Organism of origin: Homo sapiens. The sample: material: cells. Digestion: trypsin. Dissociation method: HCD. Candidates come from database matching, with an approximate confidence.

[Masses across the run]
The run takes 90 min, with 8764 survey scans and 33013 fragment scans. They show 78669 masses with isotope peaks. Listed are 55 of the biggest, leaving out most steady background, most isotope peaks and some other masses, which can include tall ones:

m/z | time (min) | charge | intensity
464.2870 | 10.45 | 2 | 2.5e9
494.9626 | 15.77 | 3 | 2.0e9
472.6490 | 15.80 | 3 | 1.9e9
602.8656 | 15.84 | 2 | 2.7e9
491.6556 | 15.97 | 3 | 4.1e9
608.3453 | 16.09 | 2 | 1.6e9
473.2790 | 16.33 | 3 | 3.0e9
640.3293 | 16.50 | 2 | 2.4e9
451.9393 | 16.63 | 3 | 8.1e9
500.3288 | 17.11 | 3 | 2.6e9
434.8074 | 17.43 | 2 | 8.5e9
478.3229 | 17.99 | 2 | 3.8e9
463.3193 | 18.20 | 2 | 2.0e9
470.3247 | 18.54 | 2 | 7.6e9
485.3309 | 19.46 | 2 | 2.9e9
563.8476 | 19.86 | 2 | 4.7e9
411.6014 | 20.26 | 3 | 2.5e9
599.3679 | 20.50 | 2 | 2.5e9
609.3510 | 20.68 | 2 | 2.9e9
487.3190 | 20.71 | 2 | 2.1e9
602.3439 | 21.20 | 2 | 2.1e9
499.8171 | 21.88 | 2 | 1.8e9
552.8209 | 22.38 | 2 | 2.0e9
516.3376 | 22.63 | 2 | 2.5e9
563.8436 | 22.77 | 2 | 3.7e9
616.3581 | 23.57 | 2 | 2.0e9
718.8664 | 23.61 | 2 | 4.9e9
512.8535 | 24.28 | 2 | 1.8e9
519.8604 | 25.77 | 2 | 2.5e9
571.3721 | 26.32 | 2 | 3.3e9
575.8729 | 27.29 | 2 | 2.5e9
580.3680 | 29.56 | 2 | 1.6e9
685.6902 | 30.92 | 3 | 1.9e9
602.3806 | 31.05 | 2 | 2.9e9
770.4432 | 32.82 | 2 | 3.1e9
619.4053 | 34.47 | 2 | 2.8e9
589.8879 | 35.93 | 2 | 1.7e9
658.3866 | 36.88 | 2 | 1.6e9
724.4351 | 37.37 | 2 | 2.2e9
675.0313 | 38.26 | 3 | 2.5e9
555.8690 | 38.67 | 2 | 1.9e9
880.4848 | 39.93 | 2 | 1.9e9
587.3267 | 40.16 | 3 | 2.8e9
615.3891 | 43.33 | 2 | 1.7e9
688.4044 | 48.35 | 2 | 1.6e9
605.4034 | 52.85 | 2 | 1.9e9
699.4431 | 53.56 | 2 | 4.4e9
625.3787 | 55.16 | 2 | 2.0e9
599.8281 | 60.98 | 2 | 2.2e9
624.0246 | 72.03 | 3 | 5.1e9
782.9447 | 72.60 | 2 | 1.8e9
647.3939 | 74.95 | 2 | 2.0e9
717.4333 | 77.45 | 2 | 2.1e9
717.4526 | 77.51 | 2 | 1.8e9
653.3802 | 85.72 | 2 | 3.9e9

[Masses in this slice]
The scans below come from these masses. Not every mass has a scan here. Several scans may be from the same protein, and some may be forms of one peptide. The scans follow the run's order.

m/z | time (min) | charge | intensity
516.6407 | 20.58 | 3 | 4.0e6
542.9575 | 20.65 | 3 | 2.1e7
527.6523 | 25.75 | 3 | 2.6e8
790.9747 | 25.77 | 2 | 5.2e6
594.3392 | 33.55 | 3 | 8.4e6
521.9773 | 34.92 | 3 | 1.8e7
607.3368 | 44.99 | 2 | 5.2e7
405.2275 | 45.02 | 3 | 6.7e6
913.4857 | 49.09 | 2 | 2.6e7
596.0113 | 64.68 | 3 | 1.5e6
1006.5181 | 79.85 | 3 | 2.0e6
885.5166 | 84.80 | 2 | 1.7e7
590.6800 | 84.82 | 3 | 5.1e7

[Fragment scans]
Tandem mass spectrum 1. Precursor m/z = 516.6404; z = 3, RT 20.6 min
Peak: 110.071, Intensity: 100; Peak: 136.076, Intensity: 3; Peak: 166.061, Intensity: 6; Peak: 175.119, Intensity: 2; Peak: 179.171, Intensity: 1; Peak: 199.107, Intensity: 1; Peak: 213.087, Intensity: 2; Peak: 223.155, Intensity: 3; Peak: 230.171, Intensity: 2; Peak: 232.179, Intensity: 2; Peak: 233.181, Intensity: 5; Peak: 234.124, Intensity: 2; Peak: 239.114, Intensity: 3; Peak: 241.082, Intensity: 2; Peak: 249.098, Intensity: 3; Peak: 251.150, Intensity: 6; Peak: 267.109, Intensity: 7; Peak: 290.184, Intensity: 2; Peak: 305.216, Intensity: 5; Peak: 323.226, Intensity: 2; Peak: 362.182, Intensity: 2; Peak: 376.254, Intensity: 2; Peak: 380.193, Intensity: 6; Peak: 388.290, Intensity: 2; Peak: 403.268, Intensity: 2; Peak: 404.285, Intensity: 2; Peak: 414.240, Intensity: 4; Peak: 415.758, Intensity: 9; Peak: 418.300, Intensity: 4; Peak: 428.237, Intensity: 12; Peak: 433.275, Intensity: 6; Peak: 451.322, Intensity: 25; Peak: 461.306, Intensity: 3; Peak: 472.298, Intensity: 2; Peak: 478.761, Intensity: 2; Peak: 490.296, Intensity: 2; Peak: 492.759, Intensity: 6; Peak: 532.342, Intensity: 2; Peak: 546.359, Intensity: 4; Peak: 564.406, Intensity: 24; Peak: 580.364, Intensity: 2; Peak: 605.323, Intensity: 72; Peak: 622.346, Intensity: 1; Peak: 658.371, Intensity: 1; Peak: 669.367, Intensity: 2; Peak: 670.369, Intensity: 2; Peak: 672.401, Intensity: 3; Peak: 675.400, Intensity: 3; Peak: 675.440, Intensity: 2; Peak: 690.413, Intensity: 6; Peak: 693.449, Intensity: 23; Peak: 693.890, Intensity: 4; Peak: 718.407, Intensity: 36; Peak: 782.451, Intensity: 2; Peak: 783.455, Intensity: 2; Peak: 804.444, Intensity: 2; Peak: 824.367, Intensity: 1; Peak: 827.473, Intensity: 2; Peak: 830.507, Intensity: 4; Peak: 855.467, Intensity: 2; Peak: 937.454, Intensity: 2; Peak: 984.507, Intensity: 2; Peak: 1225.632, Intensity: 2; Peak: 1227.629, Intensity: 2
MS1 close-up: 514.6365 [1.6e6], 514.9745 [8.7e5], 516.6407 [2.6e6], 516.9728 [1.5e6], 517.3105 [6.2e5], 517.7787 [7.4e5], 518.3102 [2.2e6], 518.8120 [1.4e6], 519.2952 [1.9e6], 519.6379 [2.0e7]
Explained peaks:
- immonium H, 110.071
- internal IH-28, 223.155
- internal HE-28, 239.114
- internal HE-18, 249.098
- internal IH, 251.150
- internal HE, 267.109
- whole tag, 305.216
- internal IHE-18, 362.182
- internal IHE, 380.193
- y4^2, 415.758
- b5^2, 428.237
- b1, 433.275
- y1, 451.322
- y5^2, 472.298
- b2, 490.296
- b6^2, 492.759
- y2, 564.406
- b3, 605.323
- y3-18, 675.440
- a4, 690.413
- y3, 693.449
- b4, 718.407
- a5, 827.473
- y4, 830.507
- b5, 855.467
- b6, 984.507
Top hit: (tmtpro)-QGDIHELK(tmtpro) (near certain, 99%)

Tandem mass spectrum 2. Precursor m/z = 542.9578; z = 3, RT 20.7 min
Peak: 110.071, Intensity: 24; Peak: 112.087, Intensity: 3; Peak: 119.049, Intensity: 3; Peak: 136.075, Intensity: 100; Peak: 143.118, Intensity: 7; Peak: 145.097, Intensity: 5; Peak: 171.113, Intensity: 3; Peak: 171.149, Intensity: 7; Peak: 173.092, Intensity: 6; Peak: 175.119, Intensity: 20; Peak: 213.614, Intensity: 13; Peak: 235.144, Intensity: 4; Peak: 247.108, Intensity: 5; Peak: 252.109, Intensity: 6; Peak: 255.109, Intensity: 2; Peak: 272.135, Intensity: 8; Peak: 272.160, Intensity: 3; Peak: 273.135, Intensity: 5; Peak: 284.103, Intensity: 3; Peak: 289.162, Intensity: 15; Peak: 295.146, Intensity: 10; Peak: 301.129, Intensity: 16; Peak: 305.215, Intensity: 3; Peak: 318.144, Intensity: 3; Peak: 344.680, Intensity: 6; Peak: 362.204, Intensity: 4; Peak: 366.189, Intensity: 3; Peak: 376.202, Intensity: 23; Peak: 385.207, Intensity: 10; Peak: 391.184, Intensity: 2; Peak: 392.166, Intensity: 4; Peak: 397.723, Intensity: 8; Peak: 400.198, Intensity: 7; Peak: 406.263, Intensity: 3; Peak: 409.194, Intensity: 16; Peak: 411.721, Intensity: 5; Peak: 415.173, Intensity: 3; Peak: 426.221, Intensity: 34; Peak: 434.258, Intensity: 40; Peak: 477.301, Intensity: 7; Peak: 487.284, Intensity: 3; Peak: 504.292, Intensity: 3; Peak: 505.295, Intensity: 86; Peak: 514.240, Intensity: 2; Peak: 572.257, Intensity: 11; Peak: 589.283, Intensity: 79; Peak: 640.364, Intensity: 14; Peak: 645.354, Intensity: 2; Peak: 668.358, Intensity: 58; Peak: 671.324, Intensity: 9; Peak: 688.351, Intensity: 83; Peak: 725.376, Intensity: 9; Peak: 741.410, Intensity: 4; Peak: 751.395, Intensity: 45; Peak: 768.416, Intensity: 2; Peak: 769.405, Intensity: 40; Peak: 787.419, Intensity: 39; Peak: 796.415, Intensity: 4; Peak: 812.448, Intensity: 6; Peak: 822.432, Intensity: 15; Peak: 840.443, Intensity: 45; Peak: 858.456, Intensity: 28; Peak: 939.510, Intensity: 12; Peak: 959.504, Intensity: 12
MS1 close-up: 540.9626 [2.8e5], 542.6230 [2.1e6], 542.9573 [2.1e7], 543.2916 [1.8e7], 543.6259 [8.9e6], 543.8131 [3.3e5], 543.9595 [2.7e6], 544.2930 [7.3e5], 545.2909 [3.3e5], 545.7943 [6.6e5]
Explained peaks:
- immonium H, 110.071
- immonium R-17, 112.087
- immonium Y, 136.075
- internal AV-28, 143.118
- internal TA-28, 145.097
- internal AV, 171.113
- internal TA, 173.092
- y1, 175.119
- y3^2, 213.614
- internal HN, 252.109
- y2-17, 272.135
- internal TAV, 272.160
- internal YH-28, 273.135
- y2, 289.162
- y4^2, 295.146
- internal YH, 301.129
- whole tag, 305.215
- y5^2, 344.680
- internal VYH, 400.198
- a1, 406.263
- y3-17, 409.194
- internal YHN, 415.173
- y3, 426.221
- b1, 434.258
- a2, 477.301
- b2-18, 487.284
- b2, 505.295
- internal VYHN, 514.240
- y4-17, 572.257
- y4, 589.283
- a3, 640.364
- b3, 668.358
- y5-17, 671.324
- y5, 688.351
- a4, 741.410
- b4-18, 751.395
- b4, 769.405
- y6, 787.419
- a5, 812.448
- b5-18, 822.432
- b5, 840.443
- y7, 858.456
- b6, 939.510
- y8, 959.504
Top hit: (tmtpro)-EAYTAVVYHNR (near certain, 99%)

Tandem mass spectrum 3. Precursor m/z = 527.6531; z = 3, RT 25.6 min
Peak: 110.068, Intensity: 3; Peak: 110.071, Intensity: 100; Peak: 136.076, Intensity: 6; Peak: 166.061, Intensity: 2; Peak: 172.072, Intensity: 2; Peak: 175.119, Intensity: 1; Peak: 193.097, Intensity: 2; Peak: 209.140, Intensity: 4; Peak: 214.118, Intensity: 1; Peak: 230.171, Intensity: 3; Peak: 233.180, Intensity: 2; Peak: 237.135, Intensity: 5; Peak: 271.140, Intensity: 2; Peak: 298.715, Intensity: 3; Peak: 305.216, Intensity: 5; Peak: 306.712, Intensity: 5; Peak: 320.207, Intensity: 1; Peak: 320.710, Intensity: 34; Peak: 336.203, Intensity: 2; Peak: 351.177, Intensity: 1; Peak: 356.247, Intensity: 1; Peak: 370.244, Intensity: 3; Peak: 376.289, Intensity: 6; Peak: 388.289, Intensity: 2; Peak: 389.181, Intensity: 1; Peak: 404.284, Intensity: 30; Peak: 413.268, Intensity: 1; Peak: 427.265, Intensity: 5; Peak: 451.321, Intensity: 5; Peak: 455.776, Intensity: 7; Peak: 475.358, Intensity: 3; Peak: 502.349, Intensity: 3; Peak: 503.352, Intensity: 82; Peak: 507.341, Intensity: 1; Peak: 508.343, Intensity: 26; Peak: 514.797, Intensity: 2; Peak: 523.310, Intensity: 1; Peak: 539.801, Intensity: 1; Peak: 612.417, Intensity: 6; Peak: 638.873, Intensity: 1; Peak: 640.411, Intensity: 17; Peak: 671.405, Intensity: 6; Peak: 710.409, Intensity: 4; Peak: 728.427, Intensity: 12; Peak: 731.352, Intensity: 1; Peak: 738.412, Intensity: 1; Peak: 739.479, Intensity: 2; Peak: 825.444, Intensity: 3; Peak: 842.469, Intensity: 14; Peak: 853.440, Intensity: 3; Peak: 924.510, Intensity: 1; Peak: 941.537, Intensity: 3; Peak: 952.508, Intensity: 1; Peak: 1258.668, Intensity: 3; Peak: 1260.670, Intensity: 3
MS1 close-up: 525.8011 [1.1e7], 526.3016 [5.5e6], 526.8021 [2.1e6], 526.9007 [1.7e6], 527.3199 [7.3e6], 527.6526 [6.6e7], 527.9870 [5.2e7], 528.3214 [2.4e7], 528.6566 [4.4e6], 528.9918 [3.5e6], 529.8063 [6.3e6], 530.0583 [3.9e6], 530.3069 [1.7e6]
Explained peaks:
- immonium H, 110.071
- immonium Y, 136.076
- internal NG, 172.072
- internal VH-28, 209.140
- internal VN, 214.118
- internal VH, 237.135
- internal VNG, 271.140
- whole tag, 305.216
- b3^2, 320.710
- y3^2, 336.203
- internal HVN, 351.177
- b4^2, 370.244
- a1, 376.289
- b1, 404.284
- b5^2, 427.265
- y1, 451.321
- b6^2, 455.776
- a2, 475.358
- b2, 503.352
- y2, 508.343
- y7^2, 539.801
- a3, 612.417
- b3, 640.411
- y3, 671.405
- y4, 728.427
- b4, 739.479
- y5-17, 825.444
- y5, 842.469
- y6-17, 924.510
- y6, 941.537
Top hit: (tmtpro)-VVHVNGYGK(tmtpro) (near certain, 99%)

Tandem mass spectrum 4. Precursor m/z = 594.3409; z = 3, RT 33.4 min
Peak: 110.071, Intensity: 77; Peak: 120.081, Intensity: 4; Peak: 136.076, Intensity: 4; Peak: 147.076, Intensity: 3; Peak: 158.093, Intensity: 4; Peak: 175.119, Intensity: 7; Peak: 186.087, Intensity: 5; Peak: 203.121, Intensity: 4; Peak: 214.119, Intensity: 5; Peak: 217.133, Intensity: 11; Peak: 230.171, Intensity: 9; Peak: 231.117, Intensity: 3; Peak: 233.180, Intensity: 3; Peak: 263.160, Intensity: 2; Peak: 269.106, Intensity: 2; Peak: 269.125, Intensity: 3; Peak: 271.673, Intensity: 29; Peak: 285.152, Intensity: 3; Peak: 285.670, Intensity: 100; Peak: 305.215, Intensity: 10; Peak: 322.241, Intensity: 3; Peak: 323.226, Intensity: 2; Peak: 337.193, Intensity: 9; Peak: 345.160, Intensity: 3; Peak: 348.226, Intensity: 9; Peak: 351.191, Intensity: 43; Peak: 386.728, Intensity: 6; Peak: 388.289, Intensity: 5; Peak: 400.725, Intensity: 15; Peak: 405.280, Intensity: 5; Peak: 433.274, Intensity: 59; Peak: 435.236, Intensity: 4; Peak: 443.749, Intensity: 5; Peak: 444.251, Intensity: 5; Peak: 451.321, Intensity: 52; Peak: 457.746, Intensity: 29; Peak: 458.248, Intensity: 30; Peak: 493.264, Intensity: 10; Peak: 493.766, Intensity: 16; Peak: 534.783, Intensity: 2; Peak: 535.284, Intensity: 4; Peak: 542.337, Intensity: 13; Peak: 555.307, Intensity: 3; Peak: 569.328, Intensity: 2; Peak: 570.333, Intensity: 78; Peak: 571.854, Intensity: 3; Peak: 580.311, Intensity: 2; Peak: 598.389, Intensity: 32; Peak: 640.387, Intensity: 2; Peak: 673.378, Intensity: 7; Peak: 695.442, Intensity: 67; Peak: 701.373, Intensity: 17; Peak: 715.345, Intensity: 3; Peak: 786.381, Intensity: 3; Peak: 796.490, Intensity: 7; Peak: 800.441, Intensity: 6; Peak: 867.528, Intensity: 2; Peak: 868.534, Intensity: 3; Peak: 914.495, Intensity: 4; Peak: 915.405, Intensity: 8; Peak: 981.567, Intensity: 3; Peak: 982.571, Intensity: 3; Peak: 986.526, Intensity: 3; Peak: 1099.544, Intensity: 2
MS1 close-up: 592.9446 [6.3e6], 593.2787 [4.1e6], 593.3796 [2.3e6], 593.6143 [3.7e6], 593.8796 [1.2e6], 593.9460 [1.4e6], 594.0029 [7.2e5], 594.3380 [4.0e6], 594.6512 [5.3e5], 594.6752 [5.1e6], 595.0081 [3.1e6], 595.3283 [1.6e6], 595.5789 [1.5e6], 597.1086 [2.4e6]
Explained peaks:
- immonium H, 110.071
- immonium F, 120.081
- internal NA-28, 158.093
- internal NA, 186.087
- internal MV-28, 203.121
- internal VN, 214.119
- internal MV, 231.117
- internal HM, 269.106
- b2^2, 285.670
- whole tag, 305.215
- internal MVN, 345.160
- y3^2, 348.226
- b3^2, 351.191
- b4^2, 400.725
- a1, 405.280
- b1, 433.274
- y1, 451.321
- b5^2, 457.746
- b5^2 iso1, 458.248
- b6^2, 493.264
- b7-18^2, 534.783
- a2, 542.337
- b2, 570.333
- y2, 598.389
- a3, 673.378
- y3, 695.442
- b3, 701.373
- y4, 796.490
- b4, 800.441
- y5, 867.528
- y5 iso1, 868.534
- y6, 981.567
- y6 iso1, 982.571
Top hit: (tmtpro)-QHMVNATPFK(tmtpro) (near certain, 99%)

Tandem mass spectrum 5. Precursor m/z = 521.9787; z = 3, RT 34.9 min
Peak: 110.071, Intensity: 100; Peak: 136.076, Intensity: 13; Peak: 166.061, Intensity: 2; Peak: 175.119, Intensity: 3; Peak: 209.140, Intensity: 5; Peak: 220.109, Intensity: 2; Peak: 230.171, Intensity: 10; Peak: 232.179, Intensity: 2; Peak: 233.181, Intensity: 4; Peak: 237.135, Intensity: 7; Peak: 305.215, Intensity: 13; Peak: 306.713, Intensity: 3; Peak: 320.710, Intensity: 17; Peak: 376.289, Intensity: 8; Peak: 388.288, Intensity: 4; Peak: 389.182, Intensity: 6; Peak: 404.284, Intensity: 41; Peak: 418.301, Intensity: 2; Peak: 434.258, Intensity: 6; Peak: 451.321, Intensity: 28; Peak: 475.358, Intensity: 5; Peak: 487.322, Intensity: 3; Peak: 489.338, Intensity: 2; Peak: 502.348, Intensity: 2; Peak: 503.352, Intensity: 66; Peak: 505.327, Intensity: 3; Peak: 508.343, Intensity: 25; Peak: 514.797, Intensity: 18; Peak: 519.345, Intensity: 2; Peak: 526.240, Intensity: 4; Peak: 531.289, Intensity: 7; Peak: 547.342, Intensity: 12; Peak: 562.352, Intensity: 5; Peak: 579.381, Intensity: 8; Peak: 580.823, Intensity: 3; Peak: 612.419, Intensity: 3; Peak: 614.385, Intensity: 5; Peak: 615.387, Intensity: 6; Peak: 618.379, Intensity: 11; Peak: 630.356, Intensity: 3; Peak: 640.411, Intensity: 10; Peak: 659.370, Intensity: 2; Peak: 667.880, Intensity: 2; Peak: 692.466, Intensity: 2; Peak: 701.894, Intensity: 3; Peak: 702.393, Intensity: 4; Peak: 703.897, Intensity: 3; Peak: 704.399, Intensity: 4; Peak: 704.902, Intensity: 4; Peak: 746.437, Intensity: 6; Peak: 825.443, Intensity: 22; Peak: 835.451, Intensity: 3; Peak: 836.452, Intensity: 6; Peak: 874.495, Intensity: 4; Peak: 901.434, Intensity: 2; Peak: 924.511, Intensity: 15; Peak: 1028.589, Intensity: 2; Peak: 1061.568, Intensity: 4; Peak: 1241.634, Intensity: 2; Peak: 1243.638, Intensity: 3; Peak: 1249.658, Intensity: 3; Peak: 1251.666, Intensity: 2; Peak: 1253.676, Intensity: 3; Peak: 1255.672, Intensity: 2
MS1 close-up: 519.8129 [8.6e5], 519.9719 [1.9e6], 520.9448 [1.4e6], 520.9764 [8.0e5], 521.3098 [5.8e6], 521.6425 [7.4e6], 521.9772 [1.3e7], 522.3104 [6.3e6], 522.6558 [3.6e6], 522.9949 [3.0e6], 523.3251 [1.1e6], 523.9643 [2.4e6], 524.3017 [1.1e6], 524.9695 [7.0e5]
Relative to scan 3, the neutral mass is about 17.02 Da lighter. Shared peaks include that scan's b1, b2, b3, b3^2, y1 and y2. Moved by the same mass, divided by the ion's charge: that scan's y5 to 825.443, y6 to 924.511, y7^2 to 531.289.
Explained peaks:
- immonium H, 110.071
- immonium Y, 136.076
- internal VH-28, 209.140
- internal VH, 237.135
- whole tag, 305.215
- b3^2, 320.710
- a1, 376.289
- b1, 404.284
- y1, 451.321
- a2, 475.358
- b2, 503.352
- y2, 508.343
- y7^2, 531.289
- y8^2, 580.823
- a3, 612.419
- b3, 640.411
- y5, 825.443
- y6, 924.511
- y7, 1061.568
Top hit: (tmtpro)-VVHVN(-nh3)GYGK(tmtpro) (toss-up, 60%)

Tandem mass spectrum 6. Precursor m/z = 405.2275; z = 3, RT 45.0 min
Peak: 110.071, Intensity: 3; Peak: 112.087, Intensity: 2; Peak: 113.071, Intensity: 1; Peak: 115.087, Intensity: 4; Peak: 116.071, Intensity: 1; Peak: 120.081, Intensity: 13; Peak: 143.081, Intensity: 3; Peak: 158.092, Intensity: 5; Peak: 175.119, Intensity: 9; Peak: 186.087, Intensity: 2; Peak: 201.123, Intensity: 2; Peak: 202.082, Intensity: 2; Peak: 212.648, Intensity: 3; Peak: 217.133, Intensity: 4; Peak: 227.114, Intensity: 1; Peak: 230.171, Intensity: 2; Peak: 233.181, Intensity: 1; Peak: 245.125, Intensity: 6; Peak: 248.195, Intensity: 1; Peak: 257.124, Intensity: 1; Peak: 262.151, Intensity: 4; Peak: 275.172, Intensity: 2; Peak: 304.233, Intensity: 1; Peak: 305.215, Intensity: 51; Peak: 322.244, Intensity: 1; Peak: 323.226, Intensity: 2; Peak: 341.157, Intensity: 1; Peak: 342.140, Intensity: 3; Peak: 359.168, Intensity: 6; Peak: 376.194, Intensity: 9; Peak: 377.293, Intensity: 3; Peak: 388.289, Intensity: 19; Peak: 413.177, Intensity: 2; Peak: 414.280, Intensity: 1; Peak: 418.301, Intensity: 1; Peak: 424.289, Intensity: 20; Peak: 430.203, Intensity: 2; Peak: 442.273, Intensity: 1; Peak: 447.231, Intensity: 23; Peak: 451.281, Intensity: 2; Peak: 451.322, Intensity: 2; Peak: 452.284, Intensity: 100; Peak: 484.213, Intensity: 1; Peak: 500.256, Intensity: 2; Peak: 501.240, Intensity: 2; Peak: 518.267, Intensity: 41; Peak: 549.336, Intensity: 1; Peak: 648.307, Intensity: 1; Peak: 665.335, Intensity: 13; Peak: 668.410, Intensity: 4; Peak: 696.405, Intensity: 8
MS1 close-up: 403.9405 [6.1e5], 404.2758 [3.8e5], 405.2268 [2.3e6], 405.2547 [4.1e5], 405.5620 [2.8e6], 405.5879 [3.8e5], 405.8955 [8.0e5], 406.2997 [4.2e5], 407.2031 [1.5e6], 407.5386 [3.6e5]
Explained peaks:
- immonium R-17, 112.087
- internal AA-28, 115.087
- immonium F, 120.081
- internal AA, 143.081
- y1-17, 158.092
- y1, 175.119
- internal AN, 186.087
- internal NS, 202.082
- y2-17, 245.125
- internal AAN, 257.124
- y2, 262.151
- whole tag, 305.215
- y3-17, 359.168
- y3, 376.194
- a1, 424.289
- y4-17, 430.203
- y4, 447.231
- b1, 452.284
- y5-18, 500.256
- y5-17, 501.240
- y5, 518.267
- b2, 549.336
- y6-17, 648.307
- y6, 665.335
- a3, 668.410
- b3, 696.405
Top hit: (tmtpro)-FPFAANSR (near certain, 99%)

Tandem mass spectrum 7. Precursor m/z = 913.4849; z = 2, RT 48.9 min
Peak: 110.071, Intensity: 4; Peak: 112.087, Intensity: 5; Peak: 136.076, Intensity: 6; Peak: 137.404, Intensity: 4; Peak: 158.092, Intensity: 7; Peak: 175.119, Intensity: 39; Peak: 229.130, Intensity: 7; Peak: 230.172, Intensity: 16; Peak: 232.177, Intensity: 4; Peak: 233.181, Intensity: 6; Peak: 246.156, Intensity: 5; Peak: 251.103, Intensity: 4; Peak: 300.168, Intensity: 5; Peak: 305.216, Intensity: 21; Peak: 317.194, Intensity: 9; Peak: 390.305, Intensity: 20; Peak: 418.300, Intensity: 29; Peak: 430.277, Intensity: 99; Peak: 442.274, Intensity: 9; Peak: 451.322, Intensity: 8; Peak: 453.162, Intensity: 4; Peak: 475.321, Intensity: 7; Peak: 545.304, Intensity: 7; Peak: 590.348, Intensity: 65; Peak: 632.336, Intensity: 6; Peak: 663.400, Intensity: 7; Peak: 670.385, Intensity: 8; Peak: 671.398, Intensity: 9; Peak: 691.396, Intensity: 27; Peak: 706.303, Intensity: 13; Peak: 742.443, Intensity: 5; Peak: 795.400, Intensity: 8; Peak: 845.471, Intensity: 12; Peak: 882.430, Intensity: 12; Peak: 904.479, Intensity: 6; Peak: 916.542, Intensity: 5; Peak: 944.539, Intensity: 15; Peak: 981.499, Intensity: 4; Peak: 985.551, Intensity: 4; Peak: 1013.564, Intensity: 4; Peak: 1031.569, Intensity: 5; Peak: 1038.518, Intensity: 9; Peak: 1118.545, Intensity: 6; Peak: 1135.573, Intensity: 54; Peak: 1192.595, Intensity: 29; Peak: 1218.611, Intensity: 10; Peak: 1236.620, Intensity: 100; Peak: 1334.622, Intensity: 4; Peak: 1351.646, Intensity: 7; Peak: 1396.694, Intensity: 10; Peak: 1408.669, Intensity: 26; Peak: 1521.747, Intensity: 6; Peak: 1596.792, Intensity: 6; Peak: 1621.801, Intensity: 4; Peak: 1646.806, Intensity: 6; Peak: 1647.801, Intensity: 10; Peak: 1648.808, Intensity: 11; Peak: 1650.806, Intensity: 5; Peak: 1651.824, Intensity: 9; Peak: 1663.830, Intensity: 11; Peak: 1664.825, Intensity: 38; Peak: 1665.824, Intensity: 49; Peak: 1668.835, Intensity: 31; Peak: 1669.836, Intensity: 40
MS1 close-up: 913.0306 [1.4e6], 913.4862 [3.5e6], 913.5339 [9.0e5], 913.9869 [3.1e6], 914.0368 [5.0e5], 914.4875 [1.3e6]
Explained peaks:
- immonium R-17, 112.087
- immonium Y, 136.076
- y1-17, 158.092
- y1, 175.119
- y2-17, 229.130
- y2, 246.156
- internal SY, 251.103
- y3-17, 300.168
- whole tag, 305.216
- y3, 317.194
- a1, 390.305
- b1, 418.300
- y4, 430.277
- internal SYSD, 453.162
- b2, 475.321
- y5, 545.304
- b3, 590.348
- y6, 632.336
- a4, 663.400
- b4, 691.396
- y7, 795.400
- b6, 845.471
- y8, 882.430
- parent-18^2, 904.479
- a7, 916.542
- b7, 944.539
- y9, 981.499
- b8-18, 1013.564
- b8, 1031.569
- y10, 1038.518
- y11-17, 1118.545
- y11, 1135.573
- y12-18, 1218.611
- y12, 1236.620
- y13-17, 1334.622
- y13, 1351.646
- b11, 1396.694
- y14, 1408.669
Top hit: (tmtpro)-LGDTPGVSYSDIAAR (near certain, 99%)

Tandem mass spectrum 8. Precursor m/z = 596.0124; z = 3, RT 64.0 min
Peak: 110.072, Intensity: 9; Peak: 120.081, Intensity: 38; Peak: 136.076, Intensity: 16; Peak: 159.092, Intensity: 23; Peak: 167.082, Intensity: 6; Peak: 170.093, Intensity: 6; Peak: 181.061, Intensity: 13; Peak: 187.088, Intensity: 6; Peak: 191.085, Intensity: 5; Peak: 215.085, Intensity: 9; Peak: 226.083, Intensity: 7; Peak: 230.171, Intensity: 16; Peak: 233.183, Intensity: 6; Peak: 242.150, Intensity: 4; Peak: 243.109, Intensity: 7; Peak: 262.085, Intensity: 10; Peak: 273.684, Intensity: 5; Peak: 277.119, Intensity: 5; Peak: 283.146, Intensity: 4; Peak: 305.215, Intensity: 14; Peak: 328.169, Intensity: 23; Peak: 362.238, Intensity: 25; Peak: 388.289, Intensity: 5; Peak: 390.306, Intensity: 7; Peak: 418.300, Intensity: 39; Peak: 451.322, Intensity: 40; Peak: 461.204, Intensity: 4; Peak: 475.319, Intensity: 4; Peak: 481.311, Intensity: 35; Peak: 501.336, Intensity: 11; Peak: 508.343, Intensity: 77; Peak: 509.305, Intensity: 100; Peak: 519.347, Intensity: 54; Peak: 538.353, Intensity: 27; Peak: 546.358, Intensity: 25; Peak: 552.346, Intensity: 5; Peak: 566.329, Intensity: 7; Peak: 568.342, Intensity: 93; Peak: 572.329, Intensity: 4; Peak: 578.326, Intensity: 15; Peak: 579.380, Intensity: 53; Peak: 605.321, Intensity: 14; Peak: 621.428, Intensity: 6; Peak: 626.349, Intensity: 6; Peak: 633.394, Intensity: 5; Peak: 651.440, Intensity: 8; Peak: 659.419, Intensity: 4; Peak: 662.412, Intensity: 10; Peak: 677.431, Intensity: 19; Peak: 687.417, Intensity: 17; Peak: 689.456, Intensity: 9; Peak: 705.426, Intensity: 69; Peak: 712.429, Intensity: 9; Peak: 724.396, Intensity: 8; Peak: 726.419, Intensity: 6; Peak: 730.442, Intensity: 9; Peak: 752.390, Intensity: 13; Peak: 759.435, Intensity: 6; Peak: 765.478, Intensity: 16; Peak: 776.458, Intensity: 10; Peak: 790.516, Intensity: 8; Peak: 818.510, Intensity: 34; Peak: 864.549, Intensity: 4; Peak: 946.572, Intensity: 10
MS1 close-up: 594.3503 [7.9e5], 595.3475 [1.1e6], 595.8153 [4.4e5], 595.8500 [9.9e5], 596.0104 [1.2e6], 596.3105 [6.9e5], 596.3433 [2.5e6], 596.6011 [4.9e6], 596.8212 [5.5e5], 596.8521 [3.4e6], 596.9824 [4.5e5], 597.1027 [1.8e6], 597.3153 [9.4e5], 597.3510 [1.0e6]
Explained peaks:
- immonium W, 159.092
- whole tag, 305.215
- a1, 390.306
- b1, 418.300
- y1, 451.322
- b2-18, 501.336
- y2, 508.343
- b2, 519.347
- y3, 579.380
- a3, 677.431
- b3-18, 687.417
- b3, 705.426
- y4, 726.419
- y5-64, 776.458
- a4, 790.516
- b4, 818.510
- b5, 946.572
Top hit: (tmtpro)-LTWLQNM(ox)AGK(tmtpro) (near certain, 99%)

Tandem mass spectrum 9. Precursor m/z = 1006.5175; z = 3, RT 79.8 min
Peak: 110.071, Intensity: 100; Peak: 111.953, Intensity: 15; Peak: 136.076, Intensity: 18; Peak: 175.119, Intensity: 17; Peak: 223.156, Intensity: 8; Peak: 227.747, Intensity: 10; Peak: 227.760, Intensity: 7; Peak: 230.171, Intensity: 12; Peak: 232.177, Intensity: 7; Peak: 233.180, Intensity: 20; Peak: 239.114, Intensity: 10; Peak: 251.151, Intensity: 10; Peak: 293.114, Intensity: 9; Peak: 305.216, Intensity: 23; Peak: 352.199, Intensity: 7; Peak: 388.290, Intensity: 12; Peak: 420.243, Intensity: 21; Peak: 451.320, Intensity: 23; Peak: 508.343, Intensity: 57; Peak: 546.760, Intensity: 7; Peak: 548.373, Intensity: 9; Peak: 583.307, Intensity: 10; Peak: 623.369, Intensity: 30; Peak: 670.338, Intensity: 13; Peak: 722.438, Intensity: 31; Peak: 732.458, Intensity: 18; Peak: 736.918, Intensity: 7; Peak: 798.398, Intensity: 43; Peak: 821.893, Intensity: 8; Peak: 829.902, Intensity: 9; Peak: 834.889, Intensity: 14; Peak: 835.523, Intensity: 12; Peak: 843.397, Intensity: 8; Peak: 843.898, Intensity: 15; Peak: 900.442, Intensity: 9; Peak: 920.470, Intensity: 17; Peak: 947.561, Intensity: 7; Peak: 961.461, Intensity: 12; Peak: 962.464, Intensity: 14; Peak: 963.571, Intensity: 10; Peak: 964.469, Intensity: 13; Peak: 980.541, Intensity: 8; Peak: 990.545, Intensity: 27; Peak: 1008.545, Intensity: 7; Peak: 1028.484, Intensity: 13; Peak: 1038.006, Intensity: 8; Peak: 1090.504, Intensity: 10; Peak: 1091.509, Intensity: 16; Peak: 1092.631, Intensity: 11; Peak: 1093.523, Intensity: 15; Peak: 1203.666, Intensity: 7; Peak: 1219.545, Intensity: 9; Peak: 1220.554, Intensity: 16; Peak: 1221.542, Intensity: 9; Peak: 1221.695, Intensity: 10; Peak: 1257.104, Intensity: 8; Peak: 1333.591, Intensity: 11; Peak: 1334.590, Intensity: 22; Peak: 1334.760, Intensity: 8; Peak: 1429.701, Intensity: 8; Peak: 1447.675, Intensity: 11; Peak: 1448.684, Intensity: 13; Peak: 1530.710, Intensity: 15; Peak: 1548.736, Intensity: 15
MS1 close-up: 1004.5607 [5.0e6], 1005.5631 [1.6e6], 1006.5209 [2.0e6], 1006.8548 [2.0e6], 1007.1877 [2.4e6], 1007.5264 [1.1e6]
Explained peaks:
- immonium H, 110.071
- immonium Y, 136.076
- internal HL-28, 223.156
- internal TH, 239.114
- internal HL, 251.151
- internal YE, 293.114
- whole tag, 305.216
- internal ITH, 352.199
- b1, 420.243
- y1, 451.320
- y2, 508.343
- b2, 583.307
- y3, 623.369
- b3, 670.338
- y4, 722.438
- b4, 798.398
- y5, 835.523
- b5, 961.461
- b5 iso1, 962.464
- b6, 1090.504
- y7, 1092.631
- y8-17, 1203.666
- b7, 1219.545
- b8, 1333.591
Top hit: (tmtpro)-DYSQYEENITHLQEQIVDGK(tmtpro) (near certain, 99%)

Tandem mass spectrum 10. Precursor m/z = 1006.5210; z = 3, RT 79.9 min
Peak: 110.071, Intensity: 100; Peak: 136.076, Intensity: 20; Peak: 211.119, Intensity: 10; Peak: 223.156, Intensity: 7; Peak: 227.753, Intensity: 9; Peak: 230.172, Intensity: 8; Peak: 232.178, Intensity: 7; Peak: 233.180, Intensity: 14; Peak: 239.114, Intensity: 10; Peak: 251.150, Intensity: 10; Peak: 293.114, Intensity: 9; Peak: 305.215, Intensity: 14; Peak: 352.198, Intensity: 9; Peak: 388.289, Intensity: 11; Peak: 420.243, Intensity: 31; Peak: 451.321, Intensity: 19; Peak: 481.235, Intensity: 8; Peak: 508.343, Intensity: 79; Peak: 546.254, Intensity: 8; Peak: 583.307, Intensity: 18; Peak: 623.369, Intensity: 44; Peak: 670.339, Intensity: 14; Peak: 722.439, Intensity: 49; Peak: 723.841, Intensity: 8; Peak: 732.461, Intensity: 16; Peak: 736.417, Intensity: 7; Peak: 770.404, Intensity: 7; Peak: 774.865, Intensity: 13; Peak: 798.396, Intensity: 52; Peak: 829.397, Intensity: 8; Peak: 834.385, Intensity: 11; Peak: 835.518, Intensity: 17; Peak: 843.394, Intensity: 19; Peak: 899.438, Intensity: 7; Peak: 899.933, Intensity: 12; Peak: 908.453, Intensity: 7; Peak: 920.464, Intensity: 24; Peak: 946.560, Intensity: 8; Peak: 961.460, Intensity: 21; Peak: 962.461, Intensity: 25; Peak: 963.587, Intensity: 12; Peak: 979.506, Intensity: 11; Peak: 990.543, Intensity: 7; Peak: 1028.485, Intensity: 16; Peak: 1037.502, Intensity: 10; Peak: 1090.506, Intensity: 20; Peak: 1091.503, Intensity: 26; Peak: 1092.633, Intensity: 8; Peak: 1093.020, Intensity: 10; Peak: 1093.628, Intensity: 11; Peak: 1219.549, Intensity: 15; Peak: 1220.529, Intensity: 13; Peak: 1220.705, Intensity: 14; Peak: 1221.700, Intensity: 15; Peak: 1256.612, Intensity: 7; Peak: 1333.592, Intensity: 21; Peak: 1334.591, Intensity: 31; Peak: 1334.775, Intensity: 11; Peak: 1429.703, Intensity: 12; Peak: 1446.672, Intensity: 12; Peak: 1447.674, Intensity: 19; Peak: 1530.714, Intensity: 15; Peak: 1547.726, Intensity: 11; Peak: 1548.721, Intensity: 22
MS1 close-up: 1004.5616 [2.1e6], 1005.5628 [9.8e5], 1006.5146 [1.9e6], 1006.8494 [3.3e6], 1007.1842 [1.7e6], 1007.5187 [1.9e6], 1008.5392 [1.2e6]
Same precursor as scan 9 and at about the same time. The peaks in common include that scan's b7, b8, y1, y2, y3, y4, y5 and y7.
Explained peaks:
- immonium H, 110.071
- immonium Y, 136.076
- internal TH-28, 211.119
- internal HL-28, 223.156
- internal TH, 239.114
- internal HL, 251.150
- internal YE, 293.114
- whole tag, 305.215
- internal ITH, 352.198
- b1, 420.243
- y1, 451.321
- y2, 508.343
- b2, 583.307
- y3, 623.369
- b3, 670.339
- y4, 722.439
- a4, 770.404
- b4, 798.396
- b11-17^2, 834.385
- y5, 835.518
- b12^2, 899.438
- b12^2 iso1, 899.933
- y6-17, 946.560
- b5, 961.460
- b5 iso1, 962.461
- y6, 963.587
- b6, 1090.506
- b6 iso1, 1091.503
- y7, 1092.633
- y7 iso1, 1093.628
- b7, 1219.549
- b8, 1333.592
- b8 iso1, 1334.591
- b9, 1446.672
- b9 iso1, 1447.674
- b10, 1547.726
Top hit: (tmtpro)-DYSQYEENITHLQEQIVDGK(tmtpro) (near certain, 99%)

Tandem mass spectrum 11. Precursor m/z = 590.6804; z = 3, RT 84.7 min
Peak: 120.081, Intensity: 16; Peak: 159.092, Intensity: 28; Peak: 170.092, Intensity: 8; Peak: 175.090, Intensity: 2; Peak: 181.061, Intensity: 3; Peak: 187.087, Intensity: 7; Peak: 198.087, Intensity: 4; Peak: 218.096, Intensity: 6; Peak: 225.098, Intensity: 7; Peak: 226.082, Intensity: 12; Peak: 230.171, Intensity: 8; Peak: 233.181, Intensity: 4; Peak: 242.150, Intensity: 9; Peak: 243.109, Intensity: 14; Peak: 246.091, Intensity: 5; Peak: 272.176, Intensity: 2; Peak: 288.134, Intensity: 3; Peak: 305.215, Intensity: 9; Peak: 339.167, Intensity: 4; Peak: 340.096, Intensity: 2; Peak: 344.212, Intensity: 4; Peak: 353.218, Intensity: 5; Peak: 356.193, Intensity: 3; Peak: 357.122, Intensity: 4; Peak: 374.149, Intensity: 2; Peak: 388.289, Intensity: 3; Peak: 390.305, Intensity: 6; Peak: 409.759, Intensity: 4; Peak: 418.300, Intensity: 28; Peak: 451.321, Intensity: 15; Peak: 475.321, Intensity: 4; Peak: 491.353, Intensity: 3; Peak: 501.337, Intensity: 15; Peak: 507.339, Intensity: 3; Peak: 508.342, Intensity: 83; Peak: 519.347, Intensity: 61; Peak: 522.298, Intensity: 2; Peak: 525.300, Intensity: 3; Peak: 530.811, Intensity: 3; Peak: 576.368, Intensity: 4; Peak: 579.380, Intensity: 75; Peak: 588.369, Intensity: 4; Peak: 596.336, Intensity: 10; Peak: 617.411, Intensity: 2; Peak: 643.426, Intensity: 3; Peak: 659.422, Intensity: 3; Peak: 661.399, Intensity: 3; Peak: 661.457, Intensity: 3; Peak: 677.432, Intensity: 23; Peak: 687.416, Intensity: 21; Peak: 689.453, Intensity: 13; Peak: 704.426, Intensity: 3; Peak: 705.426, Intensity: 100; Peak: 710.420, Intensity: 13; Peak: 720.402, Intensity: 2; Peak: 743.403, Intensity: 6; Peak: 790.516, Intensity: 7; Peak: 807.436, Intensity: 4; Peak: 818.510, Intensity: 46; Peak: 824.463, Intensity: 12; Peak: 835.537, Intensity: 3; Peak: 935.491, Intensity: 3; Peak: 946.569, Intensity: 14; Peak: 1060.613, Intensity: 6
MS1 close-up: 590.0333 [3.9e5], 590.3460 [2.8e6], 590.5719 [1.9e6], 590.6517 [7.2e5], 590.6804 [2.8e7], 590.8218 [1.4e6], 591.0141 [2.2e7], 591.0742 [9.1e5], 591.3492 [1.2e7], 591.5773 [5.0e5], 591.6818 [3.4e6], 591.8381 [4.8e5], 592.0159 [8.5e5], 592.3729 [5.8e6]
Relative to scan 8, this peptide measures about 16.00 Da lighter. Shared peaks include that scan's b1, b2, b3, b4, b5, y1, y2 and y3. Shifted by that mass: scan 8's y4 to 710.420.
Explained peaks:
- immonium W, 159.092
- internal NM-28, 218.096
- internal LQ, 242.150
- internal QN, 243.109
- internal NM, 246.091
- internal TW, 288.134
- whole tag, 305.215
- internal LQN, 356.193
- internal QNM, 374.149
- a1, 390.305
- b1, 418.300
- y1, 451.321
- a2, 491.353
- b2-18, 501.337
- y2, 508.342
- b2, 519.347
- y3, 579.380
- a3, 677.432
- b3-18, 687.416
- b3, 705.426
- y4, 710.420
- a4, 790.516
- y5-17, 807.436
- b4, 818.510
- y5, 824.463
- y6-17, 935.491
- b5, 946.569
- b6, 1060.613
Top hit: (tmtpro)-LTWLQNMAGK(tmtpro) (near certain, 99%)

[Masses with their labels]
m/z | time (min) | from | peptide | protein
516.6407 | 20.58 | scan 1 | (tmtpro)-QGDIHELK(tmtpro) | KRT23 (or a close relative), a contaminant
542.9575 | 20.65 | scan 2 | (tmtpro)-EAYTAVVYHNR | DOCK7
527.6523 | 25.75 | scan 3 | (tmtpro)-VVHVNGYGK(tmtpro) | DLD
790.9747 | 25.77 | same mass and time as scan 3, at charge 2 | (tmtpro)-VVHVNGYGK(tmtpro) | DLD
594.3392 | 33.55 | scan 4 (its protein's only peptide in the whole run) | (tmtpro)-QHMVNATPFK(tmtpro) | ISG20L2 (rests on one peptide)
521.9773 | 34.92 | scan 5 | (tmtpro)-VVHVN(-nh3)GYGK(tmtpro) (uncertain) | DLD, if the peptide is right
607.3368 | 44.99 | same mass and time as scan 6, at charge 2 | (tmtpro)-FPFAANSR | DLD
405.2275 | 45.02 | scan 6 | (tmtpro)-FPFAANSR | DLD
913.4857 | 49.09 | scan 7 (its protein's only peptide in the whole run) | (tmtpro)-LGDTPGVSYSDIAAR | VPS16 (rests on one peptide)
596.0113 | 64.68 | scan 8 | (tmtpro)-LTWLQNM(ox)AGK(tmtpro) | DOCK7 (or a close relative)
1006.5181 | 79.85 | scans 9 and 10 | (tmtpro)-DYSQYEENITHLQEQIVDGK(tmtpro) | KRT23 (or a close relative), a contaminant
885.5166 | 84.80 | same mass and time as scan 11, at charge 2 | (tmtpro)-LTWLQNMAGK(tmtpro) | DOCK7 (or a close relative)
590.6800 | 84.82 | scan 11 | (tmtpro)-LTWLQNMAGK(tmtpro) | DOCK7 (or a close relative)

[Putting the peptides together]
- Scans 1, 9 and 10: 2 peptides of Keratin, type I cytoskeletal 23 (KRT23, Q9C075), a common contaminant. These scans cover residues 118-137 and 284-291 of its 422 residues.
- Scans 2, 8 and 11: 2 peptides of Dedicator of cytokinesis protein 7 (DOCK7, Q96N67). These scans cover residues 614-624 and 1688-1697 of its 2140 residues. 1 of the peptides could also come from a close relative.
- Scans 3 and 6: 2 peptides of Dihydrolipoyl dehydrogenase, mitochondrial (DLD, P09622). These scans cover residues 147-155 and 421-428 of its 509 residues. Scan 5 may belong here too.